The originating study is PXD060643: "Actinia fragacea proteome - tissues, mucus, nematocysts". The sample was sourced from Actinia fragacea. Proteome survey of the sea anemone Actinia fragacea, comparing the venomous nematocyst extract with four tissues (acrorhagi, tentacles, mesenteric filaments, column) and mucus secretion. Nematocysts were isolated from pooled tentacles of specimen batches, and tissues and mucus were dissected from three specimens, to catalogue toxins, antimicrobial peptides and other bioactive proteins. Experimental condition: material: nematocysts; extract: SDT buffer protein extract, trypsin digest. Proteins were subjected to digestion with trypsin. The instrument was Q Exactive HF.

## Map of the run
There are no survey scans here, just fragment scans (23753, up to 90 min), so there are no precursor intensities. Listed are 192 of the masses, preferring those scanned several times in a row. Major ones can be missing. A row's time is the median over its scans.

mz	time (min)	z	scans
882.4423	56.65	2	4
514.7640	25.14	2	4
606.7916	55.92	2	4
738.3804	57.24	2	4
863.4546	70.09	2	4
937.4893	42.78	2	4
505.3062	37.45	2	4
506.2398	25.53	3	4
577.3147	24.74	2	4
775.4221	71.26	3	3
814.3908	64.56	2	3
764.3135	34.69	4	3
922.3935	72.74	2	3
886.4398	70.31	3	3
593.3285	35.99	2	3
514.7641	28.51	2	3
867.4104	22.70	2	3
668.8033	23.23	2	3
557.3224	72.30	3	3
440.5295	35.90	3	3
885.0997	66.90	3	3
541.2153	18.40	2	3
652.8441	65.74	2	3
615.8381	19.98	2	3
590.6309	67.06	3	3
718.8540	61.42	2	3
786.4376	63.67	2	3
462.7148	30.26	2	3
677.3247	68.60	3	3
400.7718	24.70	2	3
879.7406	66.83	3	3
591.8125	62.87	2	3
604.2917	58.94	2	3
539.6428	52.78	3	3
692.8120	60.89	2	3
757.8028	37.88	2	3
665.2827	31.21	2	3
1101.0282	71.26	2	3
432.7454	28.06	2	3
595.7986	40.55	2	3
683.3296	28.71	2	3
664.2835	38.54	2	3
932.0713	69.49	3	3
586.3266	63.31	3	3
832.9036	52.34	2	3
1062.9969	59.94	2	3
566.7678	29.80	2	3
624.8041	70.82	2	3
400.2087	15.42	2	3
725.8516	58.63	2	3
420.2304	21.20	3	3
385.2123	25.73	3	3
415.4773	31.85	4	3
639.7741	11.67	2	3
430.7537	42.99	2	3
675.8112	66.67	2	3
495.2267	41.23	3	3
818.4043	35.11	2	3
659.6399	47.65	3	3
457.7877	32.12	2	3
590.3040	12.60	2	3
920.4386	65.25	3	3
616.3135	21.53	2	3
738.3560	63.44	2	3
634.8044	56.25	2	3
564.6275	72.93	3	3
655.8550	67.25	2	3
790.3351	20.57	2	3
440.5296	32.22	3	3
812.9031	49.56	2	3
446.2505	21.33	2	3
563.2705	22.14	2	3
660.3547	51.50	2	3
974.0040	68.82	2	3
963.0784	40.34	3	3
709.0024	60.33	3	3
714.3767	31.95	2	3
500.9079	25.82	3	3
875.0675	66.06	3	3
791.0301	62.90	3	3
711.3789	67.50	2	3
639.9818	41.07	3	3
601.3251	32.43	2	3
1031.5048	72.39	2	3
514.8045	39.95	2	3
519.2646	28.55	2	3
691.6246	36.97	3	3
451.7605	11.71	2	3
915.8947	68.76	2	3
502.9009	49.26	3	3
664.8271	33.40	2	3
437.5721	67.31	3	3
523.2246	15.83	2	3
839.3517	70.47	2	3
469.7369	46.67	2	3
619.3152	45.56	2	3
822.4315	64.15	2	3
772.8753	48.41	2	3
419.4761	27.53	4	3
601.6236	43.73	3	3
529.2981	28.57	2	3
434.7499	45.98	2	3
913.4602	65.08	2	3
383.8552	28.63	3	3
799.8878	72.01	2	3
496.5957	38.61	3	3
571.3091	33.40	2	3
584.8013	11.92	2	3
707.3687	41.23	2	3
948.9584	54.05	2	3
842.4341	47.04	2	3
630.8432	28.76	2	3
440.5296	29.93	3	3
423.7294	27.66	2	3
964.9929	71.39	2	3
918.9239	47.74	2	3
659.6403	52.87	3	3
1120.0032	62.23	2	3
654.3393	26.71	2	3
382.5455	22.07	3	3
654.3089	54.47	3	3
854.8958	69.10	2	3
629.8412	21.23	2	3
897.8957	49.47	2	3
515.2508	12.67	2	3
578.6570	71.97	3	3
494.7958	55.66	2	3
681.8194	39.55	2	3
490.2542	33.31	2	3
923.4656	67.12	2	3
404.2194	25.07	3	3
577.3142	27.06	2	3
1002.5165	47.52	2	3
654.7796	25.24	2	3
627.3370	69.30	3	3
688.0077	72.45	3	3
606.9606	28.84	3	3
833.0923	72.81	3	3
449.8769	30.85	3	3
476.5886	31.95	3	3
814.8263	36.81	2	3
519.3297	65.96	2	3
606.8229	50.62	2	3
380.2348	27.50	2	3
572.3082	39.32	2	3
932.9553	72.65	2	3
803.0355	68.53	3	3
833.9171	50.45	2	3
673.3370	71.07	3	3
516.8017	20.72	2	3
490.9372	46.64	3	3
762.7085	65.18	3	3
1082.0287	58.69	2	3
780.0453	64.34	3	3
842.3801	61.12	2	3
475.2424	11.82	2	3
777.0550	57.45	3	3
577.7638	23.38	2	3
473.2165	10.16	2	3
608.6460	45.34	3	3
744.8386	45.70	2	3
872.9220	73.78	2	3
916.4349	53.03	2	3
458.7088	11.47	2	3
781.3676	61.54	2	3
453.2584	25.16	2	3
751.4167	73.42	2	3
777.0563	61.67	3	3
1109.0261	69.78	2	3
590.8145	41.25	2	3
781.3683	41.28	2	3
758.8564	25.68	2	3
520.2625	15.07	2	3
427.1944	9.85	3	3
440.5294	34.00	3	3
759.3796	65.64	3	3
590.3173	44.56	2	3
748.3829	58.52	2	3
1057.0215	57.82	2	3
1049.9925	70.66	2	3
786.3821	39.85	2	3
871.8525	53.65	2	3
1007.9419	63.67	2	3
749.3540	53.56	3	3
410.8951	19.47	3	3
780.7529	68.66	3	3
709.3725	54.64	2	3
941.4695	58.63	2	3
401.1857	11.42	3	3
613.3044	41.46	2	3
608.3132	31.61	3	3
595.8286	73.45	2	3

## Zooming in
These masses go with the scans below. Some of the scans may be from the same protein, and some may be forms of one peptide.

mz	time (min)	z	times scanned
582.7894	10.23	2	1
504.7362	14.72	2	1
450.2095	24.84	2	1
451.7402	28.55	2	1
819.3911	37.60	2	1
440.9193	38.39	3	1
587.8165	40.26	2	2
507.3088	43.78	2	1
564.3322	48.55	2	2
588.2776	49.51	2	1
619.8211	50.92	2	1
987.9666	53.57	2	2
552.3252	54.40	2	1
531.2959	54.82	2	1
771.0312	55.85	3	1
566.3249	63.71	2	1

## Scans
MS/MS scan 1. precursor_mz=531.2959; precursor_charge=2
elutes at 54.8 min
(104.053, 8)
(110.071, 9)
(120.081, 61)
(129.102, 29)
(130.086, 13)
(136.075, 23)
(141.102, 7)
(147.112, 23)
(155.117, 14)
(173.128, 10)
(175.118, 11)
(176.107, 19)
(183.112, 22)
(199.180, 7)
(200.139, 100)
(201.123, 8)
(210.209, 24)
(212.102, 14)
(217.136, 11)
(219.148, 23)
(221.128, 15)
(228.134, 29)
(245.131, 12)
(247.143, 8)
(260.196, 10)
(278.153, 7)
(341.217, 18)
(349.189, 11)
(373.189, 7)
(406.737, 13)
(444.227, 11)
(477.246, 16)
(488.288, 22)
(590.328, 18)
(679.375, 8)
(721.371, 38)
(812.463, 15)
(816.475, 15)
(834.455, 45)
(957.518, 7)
Peptide: NLLMIQAMK (99%)
Source protein: Signal recognition particle subunit SRP68 (LOC116307455, A0A6P8J9Q9, Actinia tenebrosa)
Peak annotations: 104.053 -> imm M, 129.102 -> y1-H2O, 130.086 -> y1-NH3, 147.112 -> y1, 200.139 -> a2, 217.136 -> int LM-CO, 228.134 -> b2, 245.131 -> int LM, 278.153 -> y2, 341.217 -> b3, 349.189 -> y3, 373.189 -> int MIQ, 444.227 -> int MIQA, 477.246 -> y4, 590.328 -> y5, 721.371 -> y6, 834.455 -> y7

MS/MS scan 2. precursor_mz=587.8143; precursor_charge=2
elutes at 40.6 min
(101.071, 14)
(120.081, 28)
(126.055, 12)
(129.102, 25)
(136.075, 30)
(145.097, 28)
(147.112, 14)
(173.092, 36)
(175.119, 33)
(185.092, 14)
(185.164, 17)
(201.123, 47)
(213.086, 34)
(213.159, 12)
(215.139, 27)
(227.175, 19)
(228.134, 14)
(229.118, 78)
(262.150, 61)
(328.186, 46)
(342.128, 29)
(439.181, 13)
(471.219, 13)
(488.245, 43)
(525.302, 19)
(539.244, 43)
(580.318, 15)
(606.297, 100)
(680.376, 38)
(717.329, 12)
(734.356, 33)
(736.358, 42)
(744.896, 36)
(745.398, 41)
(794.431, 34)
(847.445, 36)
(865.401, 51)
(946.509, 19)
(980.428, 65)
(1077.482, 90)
Peptide: DIVIQPGYGGR (99%)
Source protein: LOW QUALITY PROTEIN: uncharacterized protein LOC116287121 (LOC116287121, A0A6P8HAU8, Actinia tenebrosa)
Peak annotations: 101.071 -> imm Q, 136.075 -> imm Y, 175.119 -> y1, 201.123 -> a2, 229.118 -> b2, 328.186 -> b3, 606.297 -> y6, 717.329 -> y7-NH3, 734.356 -> y7, 847.445 -> y8, 946.509 -> y9

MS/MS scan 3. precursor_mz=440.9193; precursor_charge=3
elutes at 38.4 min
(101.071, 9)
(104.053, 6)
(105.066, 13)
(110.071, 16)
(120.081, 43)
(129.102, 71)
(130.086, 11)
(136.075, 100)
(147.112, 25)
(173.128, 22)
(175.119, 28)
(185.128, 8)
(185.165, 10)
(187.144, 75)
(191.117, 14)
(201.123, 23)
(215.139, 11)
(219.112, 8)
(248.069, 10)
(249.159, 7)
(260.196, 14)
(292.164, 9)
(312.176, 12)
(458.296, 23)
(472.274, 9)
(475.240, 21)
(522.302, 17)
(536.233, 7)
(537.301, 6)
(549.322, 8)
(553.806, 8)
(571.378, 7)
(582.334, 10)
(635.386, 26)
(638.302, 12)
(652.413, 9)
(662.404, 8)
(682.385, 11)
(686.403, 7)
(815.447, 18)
Peptide: no confident match

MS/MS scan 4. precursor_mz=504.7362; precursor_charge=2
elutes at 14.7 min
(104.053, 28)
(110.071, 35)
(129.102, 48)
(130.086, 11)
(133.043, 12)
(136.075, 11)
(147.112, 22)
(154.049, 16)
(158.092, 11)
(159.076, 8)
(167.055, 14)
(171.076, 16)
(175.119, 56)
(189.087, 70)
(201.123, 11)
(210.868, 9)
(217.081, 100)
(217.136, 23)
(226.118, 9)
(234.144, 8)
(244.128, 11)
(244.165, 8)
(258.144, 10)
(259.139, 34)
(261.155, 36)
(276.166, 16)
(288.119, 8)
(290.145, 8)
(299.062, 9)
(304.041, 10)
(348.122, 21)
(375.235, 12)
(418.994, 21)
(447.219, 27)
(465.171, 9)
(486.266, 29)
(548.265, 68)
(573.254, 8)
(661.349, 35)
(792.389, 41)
Peptide: SEMITGENK (99%)
Source protein: Transcriptional activator protein Pur-beta-like isoform X1 (LOC116306205, A0A6P8IY80, Actinia tenebrosa)
Peak annotations: 104.053 -> imm M, 129.102 -> y1-H2O, 130.086 -> y1-NH3, 147.112 -> y1, 159.076 -> int TG, 189.087 -> a2, 217.081 -> b2, 244.128 -> y2-NH3, 261.155 -> y2, 288.119 -> int TGE, 348.122 -> b3, 447.219 -> y4, 548.265 -> y5, 661.349 -> y6, 792.389 -> y7

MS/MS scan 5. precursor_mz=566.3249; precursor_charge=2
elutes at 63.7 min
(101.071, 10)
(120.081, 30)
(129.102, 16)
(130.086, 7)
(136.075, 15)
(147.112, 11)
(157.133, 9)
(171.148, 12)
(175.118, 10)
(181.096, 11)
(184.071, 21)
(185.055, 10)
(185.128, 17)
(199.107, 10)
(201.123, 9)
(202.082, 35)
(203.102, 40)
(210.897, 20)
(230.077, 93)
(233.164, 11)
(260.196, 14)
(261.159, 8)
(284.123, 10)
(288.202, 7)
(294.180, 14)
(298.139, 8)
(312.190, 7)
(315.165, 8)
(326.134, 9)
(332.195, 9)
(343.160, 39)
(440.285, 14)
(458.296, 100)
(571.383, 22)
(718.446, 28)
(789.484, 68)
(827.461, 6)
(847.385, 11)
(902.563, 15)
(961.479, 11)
Peptide: NDIAFLPTLK (99%)
Source protein: Thioredoxin domain-containing protein 5 homolog (LOC116299416, A0A6P8ID50, Actinia tenebrosa)
Peak annotations: 120.081 -> imm F, 129.102 -> y1-H2O, 130.086 -> y1-NH3, 147.112 -> y1, 157.133 -> int IA-CO, 181.096 -> int PT-H2O, 185.128 -> int IA, 199.107 -> int PT, 202.082 -> a2, 230.077 -> b2, 233.164 -> int FL-CO, 260.196 -> y2, 261.159 -> int FL, 294.180 -> int LPT-H2O, 312.190 -> int LPT, 315.165 -> a3, 326.134 -> b3-NH3, 332.195 -> int IAF, 343.160 -> b3, 440.285 -> y4-H2O, 458.296 -> y4, 571.383 -> y5, 718.446 -> y6, 789.484 -> y7, 902.563 -> y8

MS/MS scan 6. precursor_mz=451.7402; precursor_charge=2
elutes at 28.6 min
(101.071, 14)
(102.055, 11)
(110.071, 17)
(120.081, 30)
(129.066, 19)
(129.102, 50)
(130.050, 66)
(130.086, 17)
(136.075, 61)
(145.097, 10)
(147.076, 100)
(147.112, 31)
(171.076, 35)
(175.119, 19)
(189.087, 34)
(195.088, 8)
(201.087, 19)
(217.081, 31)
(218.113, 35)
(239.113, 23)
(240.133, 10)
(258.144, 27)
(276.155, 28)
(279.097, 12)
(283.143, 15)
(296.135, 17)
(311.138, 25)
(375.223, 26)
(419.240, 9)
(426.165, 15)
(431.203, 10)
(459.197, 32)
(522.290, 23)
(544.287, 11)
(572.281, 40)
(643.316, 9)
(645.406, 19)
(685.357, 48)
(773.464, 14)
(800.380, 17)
Peptide: THGYILAQ (99%)
Source protein: LOW QUALITY PROTEIN: uncharacterized protein LOC116287121 (LOC116287121, A0A6P8HAU8, Actinia tenebrosa)
Peak annotations: 101.071 -> imm Q, 110.071 -> imm H, 129.066 -> y1-H2O, 130.050 -> y1-NH3, 136.075 -> imm Y, 147.076 -> y1, 195.088 -> int HG, 201.087 -> y2-NH3, 218.113 -> y2, 239.113 -> b2, 296.135 -> b3, 431.203 -> a4, 459.197 -> b4, 544.287 -> a5, 572.281 -> b5

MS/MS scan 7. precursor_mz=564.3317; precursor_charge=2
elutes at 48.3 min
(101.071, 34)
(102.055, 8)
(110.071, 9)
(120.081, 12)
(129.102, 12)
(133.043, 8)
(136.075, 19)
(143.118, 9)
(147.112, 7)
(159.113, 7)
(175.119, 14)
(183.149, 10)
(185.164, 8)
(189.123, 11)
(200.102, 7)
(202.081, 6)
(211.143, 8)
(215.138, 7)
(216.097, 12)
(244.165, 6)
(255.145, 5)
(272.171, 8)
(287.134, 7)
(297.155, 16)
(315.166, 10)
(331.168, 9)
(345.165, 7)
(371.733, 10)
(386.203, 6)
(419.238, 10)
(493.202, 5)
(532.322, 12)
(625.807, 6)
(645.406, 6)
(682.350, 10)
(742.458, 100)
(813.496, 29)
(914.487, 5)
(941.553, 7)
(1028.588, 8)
Peptide: VSQAPIIFPR (99%)
Source protein: Transcriptional activator protein Pur-beta-like isoform X1 (LOC116306205, A0A6P8IY80, Actinia tenebrosa)
Peak annotations: 101.071 -> imm Q, 120.081 -> imm F, 159.113 -> a2, 175.119 -> y1, 183.149 -> int PI-CO, 200.102 -> int QA, 211.143 -> int PI, 216.097 -> int SQ, 255.145 -> y2-NH3, 272.171 -> y2, 287.134 -> int SQA, 297.155 -> b3-H2O, 315.166 -> b3, 371.733 -> y6++, 386.203 -> b4, 419.238 -> y3, 532.322 -> y4, 645.406 -> y5, 742.458 -> y6, 813.496 -> y7, 941.553 -> y8, 1028.588 -> y9

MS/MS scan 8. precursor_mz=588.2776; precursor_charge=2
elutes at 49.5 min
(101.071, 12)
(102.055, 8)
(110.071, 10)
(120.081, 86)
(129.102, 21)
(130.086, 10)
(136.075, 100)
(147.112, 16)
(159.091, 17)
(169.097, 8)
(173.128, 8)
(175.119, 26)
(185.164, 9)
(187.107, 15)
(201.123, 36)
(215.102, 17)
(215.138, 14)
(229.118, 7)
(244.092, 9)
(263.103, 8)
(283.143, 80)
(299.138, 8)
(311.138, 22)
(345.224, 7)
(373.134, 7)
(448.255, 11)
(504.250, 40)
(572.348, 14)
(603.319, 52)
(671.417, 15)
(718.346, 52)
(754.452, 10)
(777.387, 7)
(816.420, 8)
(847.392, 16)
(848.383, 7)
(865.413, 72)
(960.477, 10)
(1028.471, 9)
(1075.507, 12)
Peptide: FYFDVGSNAR (99%)
Source protein: Transcriptional activator protein Pur-beta-like isoform X1 (LOC116306205, A0A6P8IY80, Actinia tenebrosa)
Peak annotations: 120.081 -> imm F, 136.075 -> imm Y, 175.119 -> y1, 187.107 -> int DV-CO, 215.102 -> int DV, 263.103 -> int FD, 283.143 -> a2, 311.138 -> b2, 504.250 -> y5, 603.319 -> y6, 718.346 -> y7, 848.383 -> y8-NH3, 865.413 -> y8, 1028.471 -> y9

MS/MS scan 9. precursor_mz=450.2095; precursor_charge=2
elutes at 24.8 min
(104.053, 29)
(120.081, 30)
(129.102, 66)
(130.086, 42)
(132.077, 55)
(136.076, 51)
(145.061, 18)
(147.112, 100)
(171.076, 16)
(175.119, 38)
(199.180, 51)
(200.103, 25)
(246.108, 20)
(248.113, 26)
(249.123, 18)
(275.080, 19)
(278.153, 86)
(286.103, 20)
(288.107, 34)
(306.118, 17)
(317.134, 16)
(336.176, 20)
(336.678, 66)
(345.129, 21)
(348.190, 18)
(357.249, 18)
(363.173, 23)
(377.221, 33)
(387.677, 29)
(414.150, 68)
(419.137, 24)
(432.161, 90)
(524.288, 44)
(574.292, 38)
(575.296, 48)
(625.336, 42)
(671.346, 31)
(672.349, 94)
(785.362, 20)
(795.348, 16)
Peptide: NC(cam)TFVMK (99%)
Source protein: Xylose isomerase (LOC116290900, A0A6P8HMK7, Actinia tenebrosa)
Peak annotations: 104.053 -> imm M, 120.081 -> imm F, 129.102 -> y1-H2O, 130.086 -> y1-NH3, 147.112 -> y1, 275.080 -> b2, 278.153 -> y2, 348.190 -> int TFV, 377.221 -> y3, 524.288 -> y4, 625.336 -> y5, 785.362 -> y6

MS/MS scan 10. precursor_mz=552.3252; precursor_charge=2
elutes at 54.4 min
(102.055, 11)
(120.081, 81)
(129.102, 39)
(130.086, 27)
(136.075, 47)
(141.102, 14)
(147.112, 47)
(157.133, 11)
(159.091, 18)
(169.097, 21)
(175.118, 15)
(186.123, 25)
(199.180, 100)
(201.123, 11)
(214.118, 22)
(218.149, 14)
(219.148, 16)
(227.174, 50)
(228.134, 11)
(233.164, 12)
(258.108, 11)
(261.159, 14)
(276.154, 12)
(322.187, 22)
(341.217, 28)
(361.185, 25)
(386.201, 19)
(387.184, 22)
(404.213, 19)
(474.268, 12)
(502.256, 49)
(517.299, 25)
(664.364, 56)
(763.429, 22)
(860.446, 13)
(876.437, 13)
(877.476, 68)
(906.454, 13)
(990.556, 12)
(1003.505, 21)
Peptide: LLNVFIQEK (99%)
Source protein: Glutamine amidotransferase-like class 1 domain-containing protein 1 (LOC116295853, A0A6P8I4F6, Actinia tenebrosa)
Peak annotations: 102.055 -> imm E, 120.081 -> imm F, 129.102 -> y1-H2O, 130.086 -> y1-NH3, 147.112 -> y1, 186.123 -> int NV-CO, 199.180 -> a2, 214.118 -> int NV, 227.174 -> b2, 228.134 -> int LN, 233.164 -> int FI-CO, 258.108 -> int QE, 261.159 -> int FI, 276.154 -> y2, 341.217 -> b3, 361.185 -> int NVF, 386.201 -> y3-H2O, 387.184 -> y3-NH3, 404.213 -> y3, 474.268 -> int LNVF, 517.299 -> y4, 664.364 -> y5, 763.429 -> y6, 860.446 -> y7-NH3, 877.476 -> y7, 990.556 -> y8

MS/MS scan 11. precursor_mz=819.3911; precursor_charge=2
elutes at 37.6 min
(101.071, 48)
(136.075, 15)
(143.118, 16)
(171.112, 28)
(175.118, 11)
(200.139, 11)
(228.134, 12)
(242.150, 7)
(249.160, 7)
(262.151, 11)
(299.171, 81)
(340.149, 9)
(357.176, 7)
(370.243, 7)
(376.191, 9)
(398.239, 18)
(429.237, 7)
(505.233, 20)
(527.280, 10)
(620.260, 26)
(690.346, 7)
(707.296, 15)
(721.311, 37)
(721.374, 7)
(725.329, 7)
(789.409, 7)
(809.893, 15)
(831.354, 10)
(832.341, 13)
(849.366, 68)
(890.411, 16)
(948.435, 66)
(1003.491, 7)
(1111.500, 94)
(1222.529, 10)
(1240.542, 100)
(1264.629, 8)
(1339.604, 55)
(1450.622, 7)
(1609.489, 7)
Peptide: GLQVEYVQTDENSR (99%)
Source protein: Glutamine amidotransferase-like class 1 domain-containing protein 1 (LOC116295853, A0A6P8I4F6, Actinia tenebrosa)
Peak annotations: 101.071 -> imm Q, 136.075 -> imm Y, 143.118 -> a2, 171.112 -> b2, 175.118 -> y1, 200.139 -> int QV-CO, 228.134 -> int QV, 242.150 -> int LQ, 262.151 -> y2, 299.171 -> b3, 357.176 -> int QVE, 370.243 -> a4, 376.191 -> y3, 398.239 -> b4, 505.233 -> y4, 527.280 -> b5, 620.260 -> y5, 690.346 -> b6, 721.311 -> y6, 725.329 -> y12-H2O++, 789.409 -> b7, 831.354 -> y7-H2O, 832.341 -> y7-NH3, 849.366 -> y7, 948.435 -> y8, 1111.500 -> y9, 1222.529 -> y10-H2O, 1240.542 -> y10, 1339.604 -> y11

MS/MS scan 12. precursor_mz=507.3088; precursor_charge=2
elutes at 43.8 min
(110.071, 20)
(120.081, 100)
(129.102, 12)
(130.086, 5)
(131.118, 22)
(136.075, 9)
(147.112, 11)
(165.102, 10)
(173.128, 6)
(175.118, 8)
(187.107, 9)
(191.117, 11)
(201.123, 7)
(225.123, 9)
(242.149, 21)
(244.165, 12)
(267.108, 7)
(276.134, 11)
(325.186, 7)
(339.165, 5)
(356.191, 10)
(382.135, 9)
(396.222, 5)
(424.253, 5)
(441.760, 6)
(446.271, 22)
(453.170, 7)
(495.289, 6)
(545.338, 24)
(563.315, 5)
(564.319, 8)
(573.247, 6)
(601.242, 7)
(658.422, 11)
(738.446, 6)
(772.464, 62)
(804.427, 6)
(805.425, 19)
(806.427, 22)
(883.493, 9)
Peptide: LQNLVSLAR (99%)
Source protein: Signal recognition particle subunit SRP68 (LOC116307455, A0A6P8J9Q9, Actinia tenebrosa)
Peak annotations: 175.118 -> y1, 225.123 -> b2-NH3, 242.149 -> b2, 339.165 -> b3-NH3, 356.191 -> b3, 441.760 -> y8-H2O++, 446.271 -> y4, 545.338 -> y5, 658.422 -> y6, 772.464 -> y7, 883.493 -> y8-NH3

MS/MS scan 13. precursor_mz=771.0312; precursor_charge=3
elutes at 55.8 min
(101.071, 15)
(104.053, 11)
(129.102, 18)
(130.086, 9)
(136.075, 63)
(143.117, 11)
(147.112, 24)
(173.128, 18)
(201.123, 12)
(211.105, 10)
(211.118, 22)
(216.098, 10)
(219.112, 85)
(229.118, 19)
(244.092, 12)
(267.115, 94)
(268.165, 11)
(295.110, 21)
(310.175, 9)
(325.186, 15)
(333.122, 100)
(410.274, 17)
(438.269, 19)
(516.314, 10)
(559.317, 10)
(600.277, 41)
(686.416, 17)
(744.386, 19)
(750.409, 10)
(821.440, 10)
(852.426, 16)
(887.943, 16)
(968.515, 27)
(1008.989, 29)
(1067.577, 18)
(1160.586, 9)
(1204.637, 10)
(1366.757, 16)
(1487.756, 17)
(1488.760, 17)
Peptide: YMNGAATN(deam)PDAHVFAYAAAQVK (85%); YMN(deam)GAATNPDAHVFAYAAAQVK (10%)
The doubt is over which residue is modified.
Source protein: Xylose isomerase (LOC116290900, A0A6P8HMK7, Actinia tenebrosa)
Peak annotations, assuming the first: 101.071 -> imm Q, 104.053 -> imm M, 129.102 -> y1-H2O, 130.086 -> y1-NH3, 136.075 -> imm Y, 147.112 -> y1, 219.112 -> int FA, 267.115 -> a2, 295.110 -> b2, 516.314 -> y5, 744.386 -> y14++, 750.409 -> y7, 821.440 -> y8, 852.426 -> y16++, 887.943 -> y17++, 968.515 -> y9, 1008.989 -> y20++, 1067.577 -> y10, 1204.637 -> y11, 1487.756 -> y14, 1488.760 -> y14 isotope

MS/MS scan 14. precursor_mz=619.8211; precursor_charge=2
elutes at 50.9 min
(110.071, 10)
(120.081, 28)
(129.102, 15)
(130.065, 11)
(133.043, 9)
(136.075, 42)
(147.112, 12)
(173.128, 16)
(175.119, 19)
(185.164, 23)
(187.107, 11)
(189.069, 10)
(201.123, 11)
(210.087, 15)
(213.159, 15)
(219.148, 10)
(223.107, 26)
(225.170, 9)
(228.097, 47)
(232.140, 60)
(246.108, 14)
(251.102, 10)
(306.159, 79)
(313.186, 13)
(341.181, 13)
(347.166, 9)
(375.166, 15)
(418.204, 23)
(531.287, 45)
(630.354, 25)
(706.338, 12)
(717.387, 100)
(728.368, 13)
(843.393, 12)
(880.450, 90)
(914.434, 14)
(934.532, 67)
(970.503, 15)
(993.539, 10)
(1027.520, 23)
Peptide: ASSLYSVIADGR (99%)
Source protein: LOW QUALITY PROTEIN: uncharacterized protein LOC116287121 (LOC116287121, A0A6P8HAU8, Actinia tenebrosa)
Peak annotations: 136.075 -> imm Y, 173.128 -> int SL-CO, 175.119 -> y1, 185.164 -> int VI-CO, 187.107 -> int SV, 201.123 -> int SL, 213.159 -> int VI, 223.107 -> int YS-CO, 228.097 -> b3-H2O, 232.140 -> y2, 246.108 -> b3, 251.102 -> int YS, 341.181 -> b4-H2O, 347.166 -> y3, 418.204 -> y4, 531.287 -> y5, 630.354 -> y6, 717.387 -> y7, 880.450 -> y8, 993.539 -> y9

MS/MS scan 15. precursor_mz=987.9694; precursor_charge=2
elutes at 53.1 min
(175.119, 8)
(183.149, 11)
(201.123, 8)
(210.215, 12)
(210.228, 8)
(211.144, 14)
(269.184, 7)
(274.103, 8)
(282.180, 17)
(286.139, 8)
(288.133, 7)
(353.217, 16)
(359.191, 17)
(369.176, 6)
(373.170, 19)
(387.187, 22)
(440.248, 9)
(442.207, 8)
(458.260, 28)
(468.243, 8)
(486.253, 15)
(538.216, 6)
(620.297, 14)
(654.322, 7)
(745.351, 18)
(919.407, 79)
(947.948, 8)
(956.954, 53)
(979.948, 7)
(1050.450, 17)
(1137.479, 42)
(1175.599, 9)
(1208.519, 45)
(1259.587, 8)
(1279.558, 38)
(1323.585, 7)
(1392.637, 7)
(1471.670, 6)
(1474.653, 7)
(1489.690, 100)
Peptide: VTDGLPLAASMPSDQETSR (90%)
Source protein: Vesicle-trafficking protein SEC22b (LOC116308260, A0A6P8JDB1, Actinia tenebrosa)
Peak annotations: 175.119 -> y1, 183.149 -> int LP-CO, 201.123 -> b2, 211.144 -> int LP, 274.103 -> int TDG, 282.180 -> int PLA, 286.139 -> int DGL, 353.217 -> int PLAA, 373.170 -> b4, 387.187 -> int TDGL, 440.248 -> int PLAAS, 458.260 -> a5, 468.243 -> b5-H2O, 486.253 -> b5, 620.297 -> y5, 745.351 -> y14++, 919.407 -> y8, 1050.450 -> y9, 1137.479 -> y10, 1208.519 -> y11, 1279.558 -> y12, 1392.637 -> y13, 1471.670 -> y14-H2O, 1489.690 -> y14

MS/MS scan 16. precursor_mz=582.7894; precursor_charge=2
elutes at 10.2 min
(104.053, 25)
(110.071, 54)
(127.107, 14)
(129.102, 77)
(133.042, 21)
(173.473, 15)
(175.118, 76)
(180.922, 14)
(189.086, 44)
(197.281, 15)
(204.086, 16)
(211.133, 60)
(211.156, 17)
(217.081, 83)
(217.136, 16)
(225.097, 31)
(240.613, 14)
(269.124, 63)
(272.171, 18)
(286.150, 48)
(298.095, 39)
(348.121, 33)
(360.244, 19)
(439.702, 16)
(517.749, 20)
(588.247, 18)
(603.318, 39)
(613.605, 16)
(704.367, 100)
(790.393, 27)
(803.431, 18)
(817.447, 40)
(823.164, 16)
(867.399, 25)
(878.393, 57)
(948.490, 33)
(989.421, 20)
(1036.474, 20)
Relative to scan 4, the neutral mass is about 156.11 Da heavier. Recurring here: that scan's b2 and b3. Shifted by that mass: scan 4's y4 to 603.318 (y5 here), y5 to 704.367 (y6 here), y6 to 817.447 (y7 here), y7 to 948.490 (y8 here).
Peptide: SEMITGENKR (99%)
Source protein: Transcriptional activator protein Pur-beta-like isoform X1 (LOC116306205, A0A6P8IY80, Actinia tenebrosa)
Peak annotations: 104.053 -> imm M, 175.118 -> y1, 189.086 -> a2, 217.081 -> b2, 348.121 -> b3, 603.318 -> y5, 704.367 -> y6, 817.447 -> y7, 948.490 -> y8

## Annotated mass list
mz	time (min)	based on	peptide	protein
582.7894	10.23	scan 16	SEMITGENKR	Transcriptional activator protein Pur-beta-like isoform X1 (A0A6P8IY80)
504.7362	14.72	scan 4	SEMITGENK	Transcriptional activator protein Pur-beta-like isoform X1 (A0A6P8IY80)
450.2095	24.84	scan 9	NC(cam)TFVMK	Xylose isomerase (A0A6P8HMK7)
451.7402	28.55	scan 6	THGYILAQ	LOW QUALITY PROTEIN: uncharacterized protein LOC116287121 (A0A6P8HAU8)
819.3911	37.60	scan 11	GLQVEYVQTDENSR	Glutamine amidotransferase-like class 1 domain-containing protein 1 (A0A6P8I4F6)
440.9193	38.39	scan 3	unknown	-
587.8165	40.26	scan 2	DIVIQPGYGGR	LOW QUALITY PROTEIN: uncharacterized protein LOC116287121 (A0A6P8HAU8)
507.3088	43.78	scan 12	LQNLVSLAR	Signal recognition particle subunit SRP68 (A0A6P8J9Q9)
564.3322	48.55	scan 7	VSQAPIIFPR	Transcriptional activator protein Pur-beta-like isoform X1 (A0A6P8IY80)
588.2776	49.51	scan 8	FYFDVGSNAR	Transcriptional activator protein Pur-beta-like isoform X1 (A0A6P8IY80)
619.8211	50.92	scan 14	ASSLYSVIADGR	LOW QUALITY PROTEIN: uncharacterized protein LOC116287121 (A0A6P8HAU8)
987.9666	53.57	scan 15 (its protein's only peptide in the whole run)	VTDGLPLAASMPSDQETSR	Vesicle-trafficking protein SEC22b (A0A6P8JDB1) (rests on one peptide)
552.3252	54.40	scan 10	LLNVFIQEK	Glutamine amidotransferase-like class 1 domain-containing protein 1 (A0A6P8I4F6)
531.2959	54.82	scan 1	NLLMIQAMK	Signal recognition particle subunit SRP68 (A0A6P8J9Q9)
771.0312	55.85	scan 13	YMNGAATN(deam)PDAHVFAYAAAQVK (site uncertain)	Xylose isomerase (A0A6P8HMK7)
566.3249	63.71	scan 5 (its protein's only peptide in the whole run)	NDIAFLPTLK	Thioredoxin domain-containing protein 5 homolog (A0A6P8ID50) (rests on one peptide)

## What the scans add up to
- Scans 1 and 12: 2 peptides of Signal recognition particle subunit SRP68 (LOC116307455, A0A6P8J9Q9, Actinia tenebrosa). These scans cover residues 368-376 and 495-503 of its 608 residues.
- Scans 2, 6 and 14: 3 peptides of LOW QUALITY PROTEIN: uncharacterized protein LOC116287121 (LOC116287121, A0A6P8HAU8, Actinia tenebrosa). These scans cover residues 47-57, 202-213 and 308-315 of its 315 residues.
- Scans 4, 7, 8 and 16: 4 peptides of Transcriptional activator protein Pur-beta-like isoform X1 (LOC116306205, A0A6P8IY80, Actinia tenebrosa). These scans cover residues 108-117, 133-142 and 204-213 of its 255 residues.
- Scans 9 and 13: 2 peptides of Xylose isomerase (LOC116290900, A0A6P8HMK7, Actinia tenebrosa). These scans cover residues 170-191 and 337-343 of its 456 residues.
- Scans 10 and 11: 2 peptides of Glutamine amidotransferase-like class 1 domain-containing protein 1 (LOC116295853, A0A6P8I4F6, Actinia tenebrosa). These scans cover residues 43-56 and 105-113 of its 220 residues.